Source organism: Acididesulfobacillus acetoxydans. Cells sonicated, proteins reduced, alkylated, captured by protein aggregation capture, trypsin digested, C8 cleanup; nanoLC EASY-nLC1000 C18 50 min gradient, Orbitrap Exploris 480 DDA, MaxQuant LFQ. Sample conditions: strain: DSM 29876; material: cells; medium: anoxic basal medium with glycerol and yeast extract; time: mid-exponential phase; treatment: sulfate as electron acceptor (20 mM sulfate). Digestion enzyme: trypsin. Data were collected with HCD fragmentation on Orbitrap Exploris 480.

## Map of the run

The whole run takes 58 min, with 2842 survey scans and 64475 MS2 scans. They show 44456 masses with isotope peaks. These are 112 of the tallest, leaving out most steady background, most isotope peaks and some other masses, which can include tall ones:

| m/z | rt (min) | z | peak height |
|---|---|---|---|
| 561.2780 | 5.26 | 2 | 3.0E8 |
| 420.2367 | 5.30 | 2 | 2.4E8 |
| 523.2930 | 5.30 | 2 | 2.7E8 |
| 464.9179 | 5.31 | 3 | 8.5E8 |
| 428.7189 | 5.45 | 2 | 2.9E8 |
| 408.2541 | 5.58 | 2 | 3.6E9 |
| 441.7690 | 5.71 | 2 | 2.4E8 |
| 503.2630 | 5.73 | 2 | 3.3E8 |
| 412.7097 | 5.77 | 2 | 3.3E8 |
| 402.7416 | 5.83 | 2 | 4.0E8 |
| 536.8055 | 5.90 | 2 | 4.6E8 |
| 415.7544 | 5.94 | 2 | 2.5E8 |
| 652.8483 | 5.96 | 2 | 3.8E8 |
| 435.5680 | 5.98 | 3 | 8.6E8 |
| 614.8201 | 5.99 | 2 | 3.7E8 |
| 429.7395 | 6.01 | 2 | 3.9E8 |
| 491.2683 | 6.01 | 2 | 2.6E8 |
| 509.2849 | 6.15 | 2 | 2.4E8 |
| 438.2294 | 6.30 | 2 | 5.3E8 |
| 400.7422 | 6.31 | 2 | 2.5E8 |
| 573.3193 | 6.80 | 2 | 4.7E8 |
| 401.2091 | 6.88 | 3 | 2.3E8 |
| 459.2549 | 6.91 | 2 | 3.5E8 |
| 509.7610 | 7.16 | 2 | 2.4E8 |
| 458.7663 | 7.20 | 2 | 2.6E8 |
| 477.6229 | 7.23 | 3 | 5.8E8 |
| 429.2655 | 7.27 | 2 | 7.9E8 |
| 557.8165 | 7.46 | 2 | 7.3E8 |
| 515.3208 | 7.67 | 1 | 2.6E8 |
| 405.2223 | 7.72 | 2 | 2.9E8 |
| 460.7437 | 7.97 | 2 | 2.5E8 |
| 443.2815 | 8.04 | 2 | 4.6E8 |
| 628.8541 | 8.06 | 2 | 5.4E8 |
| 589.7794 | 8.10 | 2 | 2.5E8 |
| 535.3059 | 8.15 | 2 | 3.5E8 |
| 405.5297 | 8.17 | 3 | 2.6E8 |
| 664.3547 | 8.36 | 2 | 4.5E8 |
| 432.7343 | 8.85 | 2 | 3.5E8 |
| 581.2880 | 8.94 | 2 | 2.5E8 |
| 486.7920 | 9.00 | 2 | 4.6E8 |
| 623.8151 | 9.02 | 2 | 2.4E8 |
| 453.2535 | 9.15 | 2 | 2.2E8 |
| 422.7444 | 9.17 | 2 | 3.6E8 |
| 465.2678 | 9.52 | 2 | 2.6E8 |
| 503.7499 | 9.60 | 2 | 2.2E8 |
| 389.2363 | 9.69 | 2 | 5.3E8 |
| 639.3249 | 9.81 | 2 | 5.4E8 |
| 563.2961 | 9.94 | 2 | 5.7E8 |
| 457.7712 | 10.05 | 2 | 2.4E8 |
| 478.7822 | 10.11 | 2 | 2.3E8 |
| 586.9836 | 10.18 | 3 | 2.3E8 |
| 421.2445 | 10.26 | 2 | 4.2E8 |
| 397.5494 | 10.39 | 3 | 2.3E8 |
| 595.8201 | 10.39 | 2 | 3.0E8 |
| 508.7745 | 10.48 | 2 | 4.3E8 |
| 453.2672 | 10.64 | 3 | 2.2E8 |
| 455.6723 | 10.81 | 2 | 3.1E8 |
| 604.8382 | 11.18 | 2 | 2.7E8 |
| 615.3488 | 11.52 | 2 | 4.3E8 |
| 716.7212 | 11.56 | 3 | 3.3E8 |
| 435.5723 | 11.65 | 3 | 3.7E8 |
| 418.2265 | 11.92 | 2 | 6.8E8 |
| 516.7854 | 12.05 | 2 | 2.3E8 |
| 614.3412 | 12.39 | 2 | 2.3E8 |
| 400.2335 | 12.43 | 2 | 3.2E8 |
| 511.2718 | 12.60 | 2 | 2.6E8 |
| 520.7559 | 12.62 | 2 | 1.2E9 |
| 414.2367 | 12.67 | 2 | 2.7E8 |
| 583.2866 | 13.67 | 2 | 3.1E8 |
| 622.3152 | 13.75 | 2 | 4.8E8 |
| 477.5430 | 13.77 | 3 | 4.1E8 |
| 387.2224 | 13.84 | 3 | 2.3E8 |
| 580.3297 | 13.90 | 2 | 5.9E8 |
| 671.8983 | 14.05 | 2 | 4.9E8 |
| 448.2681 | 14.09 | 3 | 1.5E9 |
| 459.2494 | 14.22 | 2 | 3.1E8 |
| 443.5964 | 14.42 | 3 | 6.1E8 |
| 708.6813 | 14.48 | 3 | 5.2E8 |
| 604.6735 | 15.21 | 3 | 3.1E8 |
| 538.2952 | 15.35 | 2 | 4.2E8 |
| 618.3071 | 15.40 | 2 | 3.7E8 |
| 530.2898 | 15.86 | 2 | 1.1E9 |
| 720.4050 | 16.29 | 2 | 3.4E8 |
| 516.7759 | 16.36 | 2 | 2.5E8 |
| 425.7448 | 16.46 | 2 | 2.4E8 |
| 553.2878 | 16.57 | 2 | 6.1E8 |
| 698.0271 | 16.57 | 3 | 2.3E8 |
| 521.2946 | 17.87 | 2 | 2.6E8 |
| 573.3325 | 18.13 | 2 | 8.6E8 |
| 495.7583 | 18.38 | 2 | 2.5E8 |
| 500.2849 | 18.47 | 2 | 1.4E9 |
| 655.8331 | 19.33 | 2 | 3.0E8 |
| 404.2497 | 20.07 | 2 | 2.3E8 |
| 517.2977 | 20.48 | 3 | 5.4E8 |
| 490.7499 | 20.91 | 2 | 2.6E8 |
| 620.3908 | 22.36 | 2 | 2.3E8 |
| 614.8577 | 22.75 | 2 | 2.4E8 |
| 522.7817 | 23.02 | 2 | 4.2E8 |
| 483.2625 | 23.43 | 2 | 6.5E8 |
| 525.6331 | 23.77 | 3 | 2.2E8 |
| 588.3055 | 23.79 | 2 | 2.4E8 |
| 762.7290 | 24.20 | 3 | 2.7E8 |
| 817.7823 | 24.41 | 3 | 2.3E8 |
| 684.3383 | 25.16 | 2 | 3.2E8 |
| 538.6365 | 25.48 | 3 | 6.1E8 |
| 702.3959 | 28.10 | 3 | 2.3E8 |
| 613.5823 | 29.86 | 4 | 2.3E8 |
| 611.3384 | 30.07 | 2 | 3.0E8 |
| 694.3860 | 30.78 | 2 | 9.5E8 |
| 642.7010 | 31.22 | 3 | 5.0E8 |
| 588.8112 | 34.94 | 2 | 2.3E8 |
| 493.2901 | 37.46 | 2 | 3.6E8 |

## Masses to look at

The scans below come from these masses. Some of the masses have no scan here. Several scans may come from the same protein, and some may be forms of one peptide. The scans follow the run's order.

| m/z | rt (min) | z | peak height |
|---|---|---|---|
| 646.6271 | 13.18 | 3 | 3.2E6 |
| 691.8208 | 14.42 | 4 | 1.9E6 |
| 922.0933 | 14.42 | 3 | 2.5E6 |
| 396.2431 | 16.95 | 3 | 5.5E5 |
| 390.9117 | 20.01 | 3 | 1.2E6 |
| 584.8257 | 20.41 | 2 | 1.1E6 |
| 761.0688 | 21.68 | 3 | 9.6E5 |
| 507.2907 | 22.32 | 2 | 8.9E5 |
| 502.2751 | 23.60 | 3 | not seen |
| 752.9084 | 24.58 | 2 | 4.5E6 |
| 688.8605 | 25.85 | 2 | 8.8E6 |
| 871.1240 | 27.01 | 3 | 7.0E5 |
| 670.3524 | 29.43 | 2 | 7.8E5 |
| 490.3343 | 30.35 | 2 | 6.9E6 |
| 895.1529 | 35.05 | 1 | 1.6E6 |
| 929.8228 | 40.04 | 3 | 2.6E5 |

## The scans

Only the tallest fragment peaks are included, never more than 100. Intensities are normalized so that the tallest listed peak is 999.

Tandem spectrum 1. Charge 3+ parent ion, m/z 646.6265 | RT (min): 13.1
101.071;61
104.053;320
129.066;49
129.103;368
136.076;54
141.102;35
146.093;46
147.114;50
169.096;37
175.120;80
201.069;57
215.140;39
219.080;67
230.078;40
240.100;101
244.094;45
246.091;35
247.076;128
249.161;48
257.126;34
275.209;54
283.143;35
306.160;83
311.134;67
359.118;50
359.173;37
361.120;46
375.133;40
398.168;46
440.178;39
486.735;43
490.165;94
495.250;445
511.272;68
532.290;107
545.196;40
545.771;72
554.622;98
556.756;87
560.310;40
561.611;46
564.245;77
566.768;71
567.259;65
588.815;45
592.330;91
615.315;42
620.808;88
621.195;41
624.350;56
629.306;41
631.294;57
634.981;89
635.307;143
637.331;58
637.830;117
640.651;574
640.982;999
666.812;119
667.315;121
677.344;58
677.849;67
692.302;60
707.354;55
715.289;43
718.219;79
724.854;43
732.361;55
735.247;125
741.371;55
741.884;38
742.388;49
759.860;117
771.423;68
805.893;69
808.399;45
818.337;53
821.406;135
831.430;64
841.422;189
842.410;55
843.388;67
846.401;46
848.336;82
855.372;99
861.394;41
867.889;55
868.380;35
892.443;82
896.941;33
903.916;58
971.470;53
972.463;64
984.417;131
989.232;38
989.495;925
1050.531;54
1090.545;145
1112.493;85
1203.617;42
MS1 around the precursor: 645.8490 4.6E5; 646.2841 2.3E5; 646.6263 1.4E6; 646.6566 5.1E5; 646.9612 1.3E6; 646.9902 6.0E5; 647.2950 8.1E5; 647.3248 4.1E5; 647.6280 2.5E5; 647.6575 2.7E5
ID: MDNEMNLTPANDTSEKK [99%]
Matched peaks: 147.114 -> y1+, 275.209 -> y2+, 592.330 -> y5+, 707.354 -> y6+, 821.406 -> y7+, 892.443 -> y8+, 989.495 -> y9+, 495.250 -> y9++, 1090.545 -> y10+, 545.771 -> y10++, 1203.617 -> y11+, 724.854 -> y13++, 846.401 -> y15++, 903.916 -> y16++, 247.076 -> b2+, 361.120 -> b3+, 490.165 -> b4+, 621.195 -> b5+, 735.247 -> b6+, 848.336 -> b7+, 129.103 -> y1-H2O+, 971.470 -> y9-H2O+, 972.463 -> y9-NH3+, 486.735 -> y9-NH3++, 718.219 -> b6-NH3+, 219.080 -> a2+, 283.143 -> int PAN, 359.118 -> int DNE, 359.173 -> int MNL, 375.133 -> int NEM, 398.168 -> int PAND, 104.053 -> immonium M
Likely also present: QQAEQIKKEYQEEMR, 3+, precursor 646.65. Ions: 175.120 -> y1+, 257.126 -> b2+, 306.160 -> y2+, 564.245 -> y4+, 692.302 -> y5+, 855.372 -> y6+, 984.417 -> y7+

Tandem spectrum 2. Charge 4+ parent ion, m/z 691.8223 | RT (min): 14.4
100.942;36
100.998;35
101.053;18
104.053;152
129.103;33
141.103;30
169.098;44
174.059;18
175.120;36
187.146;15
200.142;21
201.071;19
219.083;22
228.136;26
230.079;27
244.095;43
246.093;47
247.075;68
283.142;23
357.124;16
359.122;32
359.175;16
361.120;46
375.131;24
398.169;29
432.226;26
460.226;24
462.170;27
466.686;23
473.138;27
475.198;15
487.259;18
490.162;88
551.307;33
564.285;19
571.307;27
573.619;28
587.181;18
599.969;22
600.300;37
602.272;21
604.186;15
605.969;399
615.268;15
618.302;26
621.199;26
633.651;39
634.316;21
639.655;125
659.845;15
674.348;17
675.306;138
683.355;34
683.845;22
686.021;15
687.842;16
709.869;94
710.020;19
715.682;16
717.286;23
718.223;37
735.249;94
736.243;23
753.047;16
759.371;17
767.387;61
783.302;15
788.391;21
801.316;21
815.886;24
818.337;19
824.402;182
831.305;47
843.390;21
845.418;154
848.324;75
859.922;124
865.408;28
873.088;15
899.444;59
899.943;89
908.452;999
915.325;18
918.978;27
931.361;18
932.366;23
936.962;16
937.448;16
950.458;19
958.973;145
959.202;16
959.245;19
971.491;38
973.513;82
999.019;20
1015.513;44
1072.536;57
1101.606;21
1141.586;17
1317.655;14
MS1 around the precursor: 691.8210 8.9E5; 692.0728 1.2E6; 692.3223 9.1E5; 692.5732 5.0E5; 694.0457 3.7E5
Compared with scan 1, this peptide measures about 826.40 Da heavier. Shared peaks include that scan's b2+, b3+, b4+, b5+, b6+ and b7+. Shifted by that mass, divided by the ion's charge: scan 1's y1+ to 973.513 (y9+ here), y2+ to 1101.606 (y10+ here), y9++ to 908.452 (y17++ here), y10++ to 958.973 (y18++ here).
ID: MDNEMNLTPANDTSEKKGIGGEQER [99%]
Matched peaks: 175.120 -> y1+, 432.226 -> y3+, 675.306 -> y6+, 788.391 -> y7+, 845.418 -> y8+, 973.513 -> y9+, 487.259 -> y9++, 1101.606 -> y10+, 551.307 -> y10++, 709.869 -> y13++, 767.387 -> y14++, 824.402 -> y15++, 859.922 -> y16++, 573.619 -> y16+++, 908.452 -> y17++, 605.969 -> y17+++, 958.973 -> y18++, 639.655 -> y18+++, 1015.513 -> y19++, 1072.536 -> y20++, 247.075 -> b2+, 361.120 -> b3+, 490.162 -> b4+, 621.199 -> b5+, 735.249 -> b6+, 848.324 -> b7+, 815.886 -> y15-NH3++, 899.444 -> y17-H2O++, 899.943 -> y17-NH3++, 950.458 -> y18-NH3++, 473.138 -> b4-NH3+, 604.186 -> b5-NH3+, 718.223 -> b6-NH3+, 831.305 -> b7-NH3+, 931.361 -> b8-H2O+, 932.366 -> b8-NH3+, 219.083 -> a2+, 462.170 -> a4+, 141.103 -> int PA-CO, 169.098 -> int PA, 200.142 -> int NL-CO, 228.136 -> int NL, 230.079 -> int DN, 244.095 -> int NE, 246.093 -> int MN, 283.142 -> int PAN, 359.122 -> int DNE, 359.175 -> int MNL, 398.169 -> int PAND, 460.226 -> int MNLT, 104.053 -> immonium M

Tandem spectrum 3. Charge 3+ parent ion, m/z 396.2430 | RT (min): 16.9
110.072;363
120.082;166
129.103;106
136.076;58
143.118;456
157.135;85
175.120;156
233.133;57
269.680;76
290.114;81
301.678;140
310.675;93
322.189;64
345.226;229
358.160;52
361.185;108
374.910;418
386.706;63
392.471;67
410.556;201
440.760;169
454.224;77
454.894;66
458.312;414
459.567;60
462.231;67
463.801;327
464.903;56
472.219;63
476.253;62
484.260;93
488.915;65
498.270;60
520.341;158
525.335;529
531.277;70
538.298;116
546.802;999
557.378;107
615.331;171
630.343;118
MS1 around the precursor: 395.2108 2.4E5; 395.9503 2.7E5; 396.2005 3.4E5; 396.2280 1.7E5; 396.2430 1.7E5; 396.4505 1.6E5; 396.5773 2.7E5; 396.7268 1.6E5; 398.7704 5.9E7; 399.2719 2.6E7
ID: M[+15.9949]LNRVVLIGR [99%]
Matched peaks: 175.120 -> y1+, 345.226 -> y3+, 458.312 -> y4+, 557.378 -> y5+, 463.801 -> y8++, 520.341 -> y9++, 531.277 -> b4+, 630.343 -> b5+, 233.133 -> a2+, 374.910 -> prec-CH4SO+++

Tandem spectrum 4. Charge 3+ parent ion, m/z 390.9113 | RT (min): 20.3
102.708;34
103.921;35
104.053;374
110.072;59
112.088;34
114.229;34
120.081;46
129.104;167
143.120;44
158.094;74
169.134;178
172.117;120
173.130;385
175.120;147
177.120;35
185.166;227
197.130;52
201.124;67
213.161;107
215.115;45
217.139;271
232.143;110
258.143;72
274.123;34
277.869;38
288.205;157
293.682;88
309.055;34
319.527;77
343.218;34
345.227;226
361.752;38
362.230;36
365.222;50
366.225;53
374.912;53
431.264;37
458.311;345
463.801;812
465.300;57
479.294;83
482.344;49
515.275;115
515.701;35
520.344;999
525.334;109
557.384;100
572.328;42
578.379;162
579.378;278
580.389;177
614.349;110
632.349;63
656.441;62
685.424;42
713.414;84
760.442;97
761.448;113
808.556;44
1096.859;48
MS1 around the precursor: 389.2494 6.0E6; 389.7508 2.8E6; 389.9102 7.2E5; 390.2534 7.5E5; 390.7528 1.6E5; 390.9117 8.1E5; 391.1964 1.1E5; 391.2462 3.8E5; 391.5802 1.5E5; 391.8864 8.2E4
Compared with scan 3, the neutral mass is about 16.00 Da lighter. Shared peaks include scan 3's y1+, y3+, y4+, y5+, y8++ and y9++. Moved by the same mass: that scan's b4+ to 515.275, b5+ to 614.349.
ID: MLNRVVLIGR [99%]
Matched peaks: 175.120 -> y1+, 232.143 -> y2+, 345.227 -> y3+, 458.311 -> y4+, 557.384 -> y5+, 463.801 -> y8++, 520.344 -> y9++, 515.275 -> b4+, 258.143 -> b4++, 614.349 -> b5+, 713.414 -> b6+, 158.094 -> y1-NH3+, 215.115 -> y2-NH3+, 217.139 -> a2+, 685.424 -> a6+, 185.166 -> int VL-CO, 213.161 -> int VL, 104.053 -> immonium M, 112.088 -> immonium R-NH3

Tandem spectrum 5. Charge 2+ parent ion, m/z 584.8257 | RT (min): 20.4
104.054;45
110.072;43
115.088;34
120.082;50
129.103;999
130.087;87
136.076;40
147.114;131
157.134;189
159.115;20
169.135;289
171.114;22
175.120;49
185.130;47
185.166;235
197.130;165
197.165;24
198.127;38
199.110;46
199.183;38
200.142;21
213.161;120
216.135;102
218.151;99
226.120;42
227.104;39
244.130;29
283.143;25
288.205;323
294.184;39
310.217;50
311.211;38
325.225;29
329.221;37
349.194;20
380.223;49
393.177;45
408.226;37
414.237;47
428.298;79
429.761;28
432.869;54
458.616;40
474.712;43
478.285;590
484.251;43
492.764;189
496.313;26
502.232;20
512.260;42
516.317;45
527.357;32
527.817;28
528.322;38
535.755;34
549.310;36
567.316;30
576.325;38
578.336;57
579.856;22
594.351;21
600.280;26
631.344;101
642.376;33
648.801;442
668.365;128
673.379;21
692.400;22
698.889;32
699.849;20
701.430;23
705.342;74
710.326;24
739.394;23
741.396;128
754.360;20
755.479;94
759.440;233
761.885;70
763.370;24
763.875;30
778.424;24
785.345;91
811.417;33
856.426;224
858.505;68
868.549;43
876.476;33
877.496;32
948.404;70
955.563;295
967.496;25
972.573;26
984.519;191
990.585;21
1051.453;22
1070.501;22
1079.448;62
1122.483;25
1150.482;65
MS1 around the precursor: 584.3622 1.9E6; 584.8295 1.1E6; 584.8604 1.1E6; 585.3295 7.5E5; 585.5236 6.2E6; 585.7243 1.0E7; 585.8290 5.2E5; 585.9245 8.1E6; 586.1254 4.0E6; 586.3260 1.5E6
ID: AIKDYGLNFK [99%]
Matched peaks: 147.114 -> y1+, 294.184 -> y2+, 408.226 -> y3+, 578.336 -> y5+, 741.396 -> y6+, 856.426 -> y7+, 984.519 -> y8+, 492.764 -> y8++, 549.310 -> y9++, 185.130 -> b2+, 129.103 -> y1-H2O+, 130.087 -> y1-NH3+, 967.496 -> y8-NH3+, 484.251 -> y8-NH3++, 157.134 -> a2+, 120.082 -> immonium F, 136.076 -> immonium Y
Likely also present: LVPVKDLDLR, 2+, precursor 584.36. Ions: 175.120 -> y1+, 213.161 -> b2+, 288.205 -> y2+, 310.217 -> b3+, 516.317 -> y4+, 631.344 -> y5+, 759.440 -> y6+, 858.505 -> y7+, 955.563 -> y8+

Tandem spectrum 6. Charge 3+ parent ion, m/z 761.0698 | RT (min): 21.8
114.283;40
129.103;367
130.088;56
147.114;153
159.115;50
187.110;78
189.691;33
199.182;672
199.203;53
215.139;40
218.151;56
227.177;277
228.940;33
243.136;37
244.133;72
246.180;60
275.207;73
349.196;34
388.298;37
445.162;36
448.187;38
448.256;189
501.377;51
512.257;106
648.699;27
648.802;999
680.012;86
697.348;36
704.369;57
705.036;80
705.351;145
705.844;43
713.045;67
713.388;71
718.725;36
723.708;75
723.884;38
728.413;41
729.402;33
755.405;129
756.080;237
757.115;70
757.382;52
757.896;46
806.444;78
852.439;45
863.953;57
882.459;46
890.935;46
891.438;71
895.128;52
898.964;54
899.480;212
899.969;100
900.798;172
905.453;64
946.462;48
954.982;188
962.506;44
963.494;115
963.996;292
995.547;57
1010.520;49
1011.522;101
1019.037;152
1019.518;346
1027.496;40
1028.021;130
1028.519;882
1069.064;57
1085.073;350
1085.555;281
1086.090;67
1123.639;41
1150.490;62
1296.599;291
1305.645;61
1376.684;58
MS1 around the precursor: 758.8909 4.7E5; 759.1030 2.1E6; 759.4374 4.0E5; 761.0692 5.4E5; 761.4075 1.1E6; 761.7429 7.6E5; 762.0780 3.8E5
ID: ILEEADEETKKEYSDILKK [99%]
Matched peaks: 147.114 -> y1+, 275.207 -> y2+, 388.298 -> y3+, 501.377 -> y4+, 995.547 -> y8+, 1123.639 -> y9+, 898.964 -> y15++, 963.494 -> y16++, 1028.021 -> y17++, 227.177 -> b2+, 129.103 -> y1-H2O+, 130.088 -> y1-NH3+, 954.982 -> y16-NH3++, 1019.518 -> y17-NH3++, 199.182 -> a2+, 755.405 -> prec-NH3+++

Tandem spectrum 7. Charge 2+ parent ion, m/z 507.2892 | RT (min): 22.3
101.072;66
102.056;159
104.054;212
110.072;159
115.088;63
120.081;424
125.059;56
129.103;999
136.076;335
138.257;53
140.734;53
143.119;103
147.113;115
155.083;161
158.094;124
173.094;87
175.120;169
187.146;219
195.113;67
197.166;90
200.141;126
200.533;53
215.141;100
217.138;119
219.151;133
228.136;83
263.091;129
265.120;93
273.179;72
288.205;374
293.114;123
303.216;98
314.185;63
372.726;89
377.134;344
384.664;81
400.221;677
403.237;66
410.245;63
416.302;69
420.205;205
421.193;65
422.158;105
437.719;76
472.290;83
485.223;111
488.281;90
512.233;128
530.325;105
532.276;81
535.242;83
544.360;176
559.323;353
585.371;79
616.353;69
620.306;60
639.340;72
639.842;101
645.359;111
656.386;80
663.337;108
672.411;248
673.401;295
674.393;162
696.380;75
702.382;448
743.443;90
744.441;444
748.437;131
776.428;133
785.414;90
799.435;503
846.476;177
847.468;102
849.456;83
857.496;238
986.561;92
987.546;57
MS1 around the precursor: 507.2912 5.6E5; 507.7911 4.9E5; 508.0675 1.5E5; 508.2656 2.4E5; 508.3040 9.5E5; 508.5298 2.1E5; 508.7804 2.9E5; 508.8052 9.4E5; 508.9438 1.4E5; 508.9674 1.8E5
ID: LTPGLEDLR [99%]
Matched peaks: 175.120 -> y1+, 288.205 -> y2+, 403.237 -> y3+, 532.276 -> y4+, 645.359 -> y5+, 702.382 -> y6+, 799.435 -> y7+, 400.221 -> y7++, 215.141 -> b2+, 158.094 -> y1-NH3+, 187.146 -> a2+, 102.056 -> immonium E

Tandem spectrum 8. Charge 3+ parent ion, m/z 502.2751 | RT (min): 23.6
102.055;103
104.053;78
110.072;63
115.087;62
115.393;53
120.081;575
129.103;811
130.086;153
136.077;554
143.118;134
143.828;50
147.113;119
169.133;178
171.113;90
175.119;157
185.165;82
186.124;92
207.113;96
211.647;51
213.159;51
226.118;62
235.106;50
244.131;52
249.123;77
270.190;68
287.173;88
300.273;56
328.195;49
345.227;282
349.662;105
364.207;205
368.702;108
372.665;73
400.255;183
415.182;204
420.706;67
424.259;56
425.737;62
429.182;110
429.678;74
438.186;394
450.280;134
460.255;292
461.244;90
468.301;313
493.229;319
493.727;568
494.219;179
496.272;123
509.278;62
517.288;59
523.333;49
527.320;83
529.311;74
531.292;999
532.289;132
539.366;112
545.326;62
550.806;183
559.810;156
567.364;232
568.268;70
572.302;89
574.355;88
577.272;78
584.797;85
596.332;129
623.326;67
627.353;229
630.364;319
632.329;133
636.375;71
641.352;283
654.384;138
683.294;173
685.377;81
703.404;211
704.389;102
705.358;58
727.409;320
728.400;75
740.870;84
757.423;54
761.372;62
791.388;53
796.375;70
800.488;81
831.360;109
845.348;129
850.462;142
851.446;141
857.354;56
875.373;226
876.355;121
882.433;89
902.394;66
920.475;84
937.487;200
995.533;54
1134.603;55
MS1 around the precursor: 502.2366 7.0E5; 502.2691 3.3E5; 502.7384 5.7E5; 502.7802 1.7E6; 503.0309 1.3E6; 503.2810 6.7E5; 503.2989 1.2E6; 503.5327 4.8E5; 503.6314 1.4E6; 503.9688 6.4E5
ID: KLPQELIDTYER [90%]
Matched peaks: 175.119 -> y1+, 568.268 -> y4+, 683.294 -> y5+, 796.375 -> y6+, 596.332 -> b5+, 102.055 -> immonium E, 136.077 -> immonium Y

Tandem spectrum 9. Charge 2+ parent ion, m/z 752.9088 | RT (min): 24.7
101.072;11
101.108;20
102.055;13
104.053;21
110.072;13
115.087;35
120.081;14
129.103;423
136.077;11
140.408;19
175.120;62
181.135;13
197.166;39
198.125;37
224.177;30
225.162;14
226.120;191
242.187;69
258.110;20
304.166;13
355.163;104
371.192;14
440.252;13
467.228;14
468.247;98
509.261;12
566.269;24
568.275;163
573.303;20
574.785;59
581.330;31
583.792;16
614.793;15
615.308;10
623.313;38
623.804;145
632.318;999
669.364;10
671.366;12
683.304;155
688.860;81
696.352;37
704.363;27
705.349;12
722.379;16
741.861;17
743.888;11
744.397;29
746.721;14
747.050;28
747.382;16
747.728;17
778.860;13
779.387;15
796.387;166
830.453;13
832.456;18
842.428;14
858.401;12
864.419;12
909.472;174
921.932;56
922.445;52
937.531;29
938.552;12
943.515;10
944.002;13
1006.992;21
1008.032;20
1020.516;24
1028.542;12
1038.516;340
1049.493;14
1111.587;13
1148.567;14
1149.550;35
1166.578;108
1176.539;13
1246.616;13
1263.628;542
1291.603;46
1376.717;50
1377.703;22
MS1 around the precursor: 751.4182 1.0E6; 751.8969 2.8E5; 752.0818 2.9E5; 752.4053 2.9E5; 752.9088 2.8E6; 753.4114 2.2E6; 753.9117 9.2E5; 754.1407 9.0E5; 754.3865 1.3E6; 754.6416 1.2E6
The same neutral mass as scan 8, in a different charge state. The peaks in common include that scan's y1+, y4+, y5+ and y6+.
ID: KLPQELIDTYER [99%]
Matched peaks: 175.120 -> y1+, 304.166 -> y2+, 467.228 -> y3+, 568.275 -> y4+, 683.304 -> y5+, 796.387 -> y6+, 909.472 -> y7+, 1038.516 -> y8+, 1166.578 -> y9+, 583.792 -> y9++, 1263.628 -> y10+, 632.318 -> y10++, 1376.717 -> y11+, 688.860 -> y11++, 242.187 -> b2+, 937.531 -> b8+, 1020.516 -> y8-H2O+, 1148.567 -> y9-H2O+, 1149.550 -> y9-NH3+, 574.785 -> y9-H2O++, 623.313 -> y10-H2O++, 623.804 -> y10-NH3++, 224.177 -> b2-H2O+, 225.162 -> b2-NH3+, 101.108 -> a1+, 744.397 -> prec-NH3++, 198.125 -> int PQ-CO, 226.120 -> int PQ, 258.110 -> int QE, 355.163 -> int PQE, 371.192 -> int QEL, 468.247 -> int LPQE, 581.330 -> int PQELI, 101.072 -> immonium Q, 102.055 -> immonium E, 136.077 -> immonium Y

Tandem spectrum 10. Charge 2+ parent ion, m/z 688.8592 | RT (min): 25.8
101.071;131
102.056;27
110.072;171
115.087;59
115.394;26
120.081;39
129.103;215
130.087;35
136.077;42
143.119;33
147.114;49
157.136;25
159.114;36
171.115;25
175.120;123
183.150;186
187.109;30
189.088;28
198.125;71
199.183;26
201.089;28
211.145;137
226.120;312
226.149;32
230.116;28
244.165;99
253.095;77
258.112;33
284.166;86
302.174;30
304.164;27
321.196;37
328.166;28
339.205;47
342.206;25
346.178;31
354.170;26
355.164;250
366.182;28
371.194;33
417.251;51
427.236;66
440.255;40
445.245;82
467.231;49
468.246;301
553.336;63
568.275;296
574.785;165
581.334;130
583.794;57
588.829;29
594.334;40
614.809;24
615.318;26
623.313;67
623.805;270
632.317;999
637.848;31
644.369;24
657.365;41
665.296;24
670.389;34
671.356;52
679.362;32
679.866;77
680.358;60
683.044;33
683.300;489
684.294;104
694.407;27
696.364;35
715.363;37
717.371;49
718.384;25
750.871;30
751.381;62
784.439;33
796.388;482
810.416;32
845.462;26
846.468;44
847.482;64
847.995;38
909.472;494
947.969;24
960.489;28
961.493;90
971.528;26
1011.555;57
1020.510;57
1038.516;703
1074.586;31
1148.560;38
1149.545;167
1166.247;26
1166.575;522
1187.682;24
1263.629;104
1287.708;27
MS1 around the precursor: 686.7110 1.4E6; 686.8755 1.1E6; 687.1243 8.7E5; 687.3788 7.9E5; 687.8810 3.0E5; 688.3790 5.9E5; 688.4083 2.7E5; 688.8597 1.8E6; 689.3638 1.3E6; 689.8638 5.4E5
Relative to scan 9, the neutral mass is about 128.10 Da lighter. Recurring here: that scan's y5+, y6+, y7+, y8+, y9+, y9++, y10+ and y10++.
ID: LPQELIDTYER [99%]
Matched peaks: 175.120 -> y1+, 304.164 -> y2+, 467.231 -> y3+, 568.275 -> y4+, 683.300 -> y5+, 796.388 -> y6+, 909.472 -> y7+, 1038.516 -> y8+, 1166.575 -> y9+, 583.794 -> y9++, 1263.629 -> y10+, 632.317 -> y10++, 211.145 -> b2+, 339.205 -> b3+, 468.246 -> b4+, 581.334 -> b5+, 665.296 -> y5-H2O+, 1020.510 -> y8-H2O+, 1148.560 -> y9-H2O+, 1149.545 -> y9-NH3+, 574.785 -> y9-H2O++, 623.313 -> y10-H2O++, 623.805 -> y10-NH3++, 321.196 -> b3-H2O+, 183.150 -> a2+, 440.255 -> a4+, 553.336 -> a5+, 198.125 -> int PQ-CO, 226.120 -> int PQ, 230.116 -> int QE-CO, 258.112 -> int QE, 342.206 -> int LID, 355.164 -> int PQE, 371.194 -> int QEL, 696.364 -> int PQELID, 101.071 -> immonium Q, 102.056 -> immonium E, 136.077 -> immonium Y

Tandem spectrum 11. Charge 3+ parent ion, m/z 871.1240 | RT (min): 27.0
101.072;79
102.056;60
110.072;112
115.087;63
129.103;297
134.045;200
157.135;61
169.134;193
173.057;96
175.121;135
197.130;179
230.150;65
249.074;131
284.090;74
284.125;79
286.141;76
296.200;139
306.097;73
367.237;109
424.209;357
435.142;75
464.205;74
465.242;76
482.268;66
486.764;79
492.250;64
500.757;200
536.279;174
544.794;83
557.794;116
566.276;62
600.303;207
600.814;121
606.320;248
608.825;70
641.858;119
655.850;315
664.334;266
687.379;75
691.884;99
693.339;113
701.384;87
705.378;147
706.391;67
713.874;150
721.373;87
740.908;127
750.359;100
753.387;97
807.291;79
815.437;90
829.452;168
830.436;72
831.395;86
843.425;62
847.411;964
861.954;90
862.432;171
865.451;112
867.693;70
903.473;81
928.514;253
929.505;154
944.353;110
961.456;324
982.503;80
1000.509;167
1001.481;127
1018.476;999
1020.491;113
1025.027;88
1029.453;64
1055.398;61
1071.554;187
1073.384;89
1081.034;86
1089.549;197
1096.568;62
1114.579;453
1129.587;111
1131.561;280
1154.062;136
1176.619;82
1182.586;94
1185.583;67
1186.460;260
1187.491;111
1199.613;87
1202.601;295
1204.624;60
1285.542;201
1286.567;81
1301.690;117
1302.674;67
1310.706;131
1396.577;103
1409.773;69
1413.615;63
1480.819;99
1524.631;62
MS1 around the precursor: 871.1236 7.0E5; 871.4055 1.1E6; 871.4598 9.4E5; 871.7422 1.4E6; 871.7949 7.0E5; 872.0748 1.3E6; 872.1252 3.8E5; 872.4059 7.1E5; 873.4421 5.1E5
ID: LGDSSKLQVGEPVVAIGNPGGNEFAR [99%]
Matched peaks: 175.121 -> y1+, 693.339 -> y6+, 750.359 -> y7+, 847.411 -> y8+, 424.209 -> y8++, 961.456 -> y9+, 1018.476 -> y10+, 1131.561 -> y11+, 566.276 -> y11++, 1202.601 -> y12+, 286.141 -> b3+, 701.384 -> b7+, 829.452 -> b8+, 928.514 -> b9+, 1114.579 -> b11+, 557.794 -> b11++, 606.320 -> b12++, 1310.706 -> b13+, 655.850 -> b13++, 1409.773 -> b14+, 705.378 -> b14++, 1480.819 -> b15+, 740.908 -> b15++, 1185.583 -> y12-NH3+, 1096.568 -> b11-H2O+, 865.451 -> prec-NH3+++, 169.134 -> int PV-CO, 173.057 -> int GD, 197.130 -> int PV, 284.125 -> int GEP, 296.200 -> int PVV, 367.237 -> int PVVA, 101.072 -> immonium Q, 102.056 -> immonium E
Likely also present: TKKEAEQNAAQQVLEHWGEEGDD, 3+, precursor 871.41. Ions: 134.045 -> y1+, 230.150 -> b2+, 249.074 -> y2+, 306.097 -> y3+, 1000.509 -> b9+, 1071.554 -> b10+, 1073.384 -> y9+, 1199.613 -> b11+, 1285.542 -> y11+

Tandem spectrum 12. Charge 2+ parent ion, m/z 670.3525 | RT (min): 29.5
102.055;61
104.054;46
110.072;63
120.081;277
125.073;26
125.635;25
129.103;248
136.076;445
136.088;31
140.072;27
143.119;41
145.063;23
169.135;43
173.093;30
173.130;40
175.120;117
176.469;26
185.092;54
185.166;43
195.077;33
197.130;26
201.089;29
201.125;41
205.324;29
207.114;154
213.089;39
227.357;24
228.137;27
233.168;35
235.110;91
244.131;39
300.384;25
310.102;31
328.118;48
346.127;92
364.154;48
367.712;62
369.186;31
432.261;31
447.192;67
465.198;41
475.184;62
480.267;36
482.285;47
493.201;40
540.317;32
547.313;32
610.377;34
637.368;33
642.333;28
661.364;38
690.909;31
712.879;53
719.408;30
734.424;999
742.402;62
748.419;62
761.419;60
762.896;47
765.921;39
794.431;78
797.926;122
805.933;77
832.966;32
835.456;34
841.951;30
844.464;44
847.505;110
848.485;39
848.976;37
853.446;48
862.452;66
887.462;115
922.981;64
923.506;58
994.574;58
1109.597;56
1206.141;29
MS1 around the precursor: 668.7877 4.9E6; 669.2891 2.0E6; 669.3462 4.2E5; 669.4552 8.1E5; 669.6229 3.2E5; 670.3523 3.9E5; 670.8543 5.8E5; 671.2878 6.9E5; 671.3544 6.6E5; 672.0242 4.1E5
ID: ETDFIPVVTYR [99%]
Matched peaks: 175.120 -> y1+, 637.368 -> y5+, 734.424 -> y6+, 367.712 -> y6++, 847.505 -> y7+, 994.574 -> y8+, 1109.597 -> y9+, 346.127 -> b3+, 493.201 -> b4+, 213.089 -> b2-H2O+, 328.118 -> b3-H2O+, 475.184 -> b4-H2O+, 102.055 -> a1+, 465.198 -> a4+, 169.135 -> int PV-CO, 173.130 -> int VT-CO, 197.130 -> int PV, 201.125 -> int VT, 364.154 -> int TDF, 120.081 -> immonium F, 136.076 -> immonium Y

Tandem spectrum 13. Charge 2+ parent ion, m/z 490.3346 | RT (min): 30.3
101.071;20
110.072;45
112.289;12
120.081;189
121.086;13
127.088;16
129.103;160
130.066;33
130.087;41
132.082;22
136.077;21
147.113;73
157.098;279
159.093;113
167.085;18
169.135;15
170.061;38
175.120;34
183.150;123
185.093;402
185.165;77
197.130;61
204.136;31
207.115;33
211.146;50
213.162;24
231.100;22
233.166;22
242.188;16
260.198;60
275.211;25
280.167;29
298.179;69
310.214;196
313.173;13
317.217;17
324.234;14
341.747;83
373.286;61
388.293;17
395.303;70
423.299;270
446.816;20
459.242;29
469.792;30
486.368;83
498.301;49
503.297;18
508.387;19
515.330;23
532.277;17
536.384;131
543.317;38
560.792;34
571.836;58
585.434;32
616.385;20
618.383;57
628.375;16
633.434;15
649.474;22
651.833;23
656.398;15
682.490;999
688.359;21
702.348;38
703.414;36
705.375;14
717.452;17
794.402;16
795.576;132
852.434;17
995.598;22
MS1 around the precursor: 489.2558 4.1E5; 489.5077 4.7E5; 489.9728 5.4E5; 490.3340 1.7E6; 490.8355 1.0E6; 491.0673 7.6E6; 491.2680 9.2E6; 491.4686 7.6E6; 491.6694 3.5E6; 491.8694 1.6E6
ID: SPIPVLLIK [99%]
Matched peaks: 147.113 -> y1+, 260.198 -> y2+, 373.286 -> y3+, 486.368 -> y4+, 585.434 -> y5+, 682.490 -> y6+, 341.747 -> y6++, 795.576 -> y7+, 446.816 -> y8++, 185.093 -> b2+, 298.179 -> b3+, 129.103 -> y1-H2O+, 130.087 -> y1-NH3+, 242.188 -> y2-H2O+, 167.085 -> b2-H2O+, 280.167 -> b3-H2O+, 157.098 -> a2+, 169.135 -> int PV-CO, 183.150 -> int PI-CO, 185.165 -> int VL-CO, 197.130 -> int PV, 211.146 -> int PI, 213.162 -> int VL, 310.214 -> int IPV, 423.299 -> int IPVL, 536.384 -> int PVLLI, 633.434 -> int PIPVLL

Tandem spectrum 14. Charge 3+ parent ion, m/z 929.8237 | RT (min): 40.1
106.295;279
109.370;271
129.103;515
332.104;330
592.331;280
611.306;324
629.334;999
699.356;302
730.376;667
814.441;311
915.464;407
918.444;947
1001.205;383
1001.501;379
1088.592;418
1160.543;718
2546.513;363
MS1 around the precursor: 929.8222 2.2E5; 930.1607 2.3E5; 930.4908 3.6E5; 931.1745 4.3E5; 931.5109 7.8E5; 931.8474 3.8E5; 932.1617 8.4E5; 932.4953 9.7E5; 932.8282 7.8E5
ID: FKLTDQQIGGLEALINQGMTPQDAAK [60%]
Matched peaks: 629.334 -> y6+, 730.376 -> y7+, 918.444 -> y9+, 1160.543 -> y11+, 1088.592 -> b10+, 814.441 -> b15++, 129.103 -> y1-H2O+, 611.306 -> y6-H2O+, 592.331 -> b11-H2O++

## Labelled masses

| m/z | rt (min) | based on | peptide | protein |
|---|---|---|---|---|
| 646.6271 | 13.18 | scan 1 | MDNEMNLTPANDTSEKK | Peptidase S1C (A0A8S0WZU4) |
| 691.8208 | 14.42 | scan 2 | MDNEMNLTPANDTSEKKGIGGEQER | Peptidase S1C (A0A8S0WZU4) |
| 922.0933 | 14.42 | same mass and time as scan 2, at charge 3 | MDNEMNLTPANDTSEKKGIGGEQER | Peptidase S1C (A0A8S0WZU4) |
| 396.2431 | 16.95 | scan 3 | M[+15.9949]LNRVVLIGR | Single-stranded DNA-binding protein (A0A8S0W6F2) |
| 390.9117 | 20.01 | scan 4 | MLNRVVLIGR | Single-stranded DNA-binding protein (A0A8S0W6F2) |
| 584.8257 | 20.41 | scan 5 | AIKDYGLNFK | Substrate binding domain of ABC-type glycine betaine transport system (A0A8S0XB02) |
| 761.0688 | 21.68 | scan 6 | ILEEADEETKKEYSDILKK | Universal stress protein (A0A8S0Y263) |
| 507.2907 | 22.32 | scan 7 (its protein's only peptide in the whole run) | LTPGLEDLR | Aldehyde dehydrogenase family (A0A8S0VWW3) (rests on one peptide) |
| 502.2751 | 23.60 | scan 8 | KLPQELIDTYER | Universal stress protein (A0A8S0Y263) |
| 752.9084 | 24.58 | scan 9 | KLPQELIDTYER | Universal stress protein (A0A8S0Y263) |
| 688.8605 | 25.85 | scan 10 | LPQELIDTYER | Universal stress protein (A0A8S0Y263) |
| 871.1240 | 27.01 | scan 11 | LGDSSKLQVGEPVVAIGNPGGNEFAR | Peptidase S1C (A0A8S0WZU4) |
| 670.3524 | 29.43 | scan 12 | ETDFIPVVTYR | Single-stranded DNA-binding protein (A0A8S0W6F2) |
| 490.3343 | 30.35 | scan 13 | SPIPVLLIK | Universal stress protein (A0A8S0Y263) |
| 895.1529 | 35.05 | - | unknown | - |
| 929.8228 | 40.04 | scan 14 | FKLTDQQIGGLEALINQGMTPQDAAK (uncertain) | Substrate binding domain of ABC-type glycine betaine transport system (A0A8S0XB02), if the peptide is right |

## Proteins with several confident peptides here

- Scans 1, 2 and 11: 3 peptides of Peptidase S1C (DEACI_2844, A0A8S0WZU4). These scans cover residues 1-25 and 400-425 of its 611 residues.
- Scans 3, 4 and 12: 2 peptides of Single-stranded DNA-binding protein (DEACI_0417, A0A8S0W6F2). These scans cover residues 1-10 and 45-55 of its 145 residues.
- Scans 6, 8, 9, 10 and 13: 4 peptides of Universal stress protein (DEACI_1018, A0A8S0Y263). These scans cover residues 69-87 and 155-175 of its 182 residues.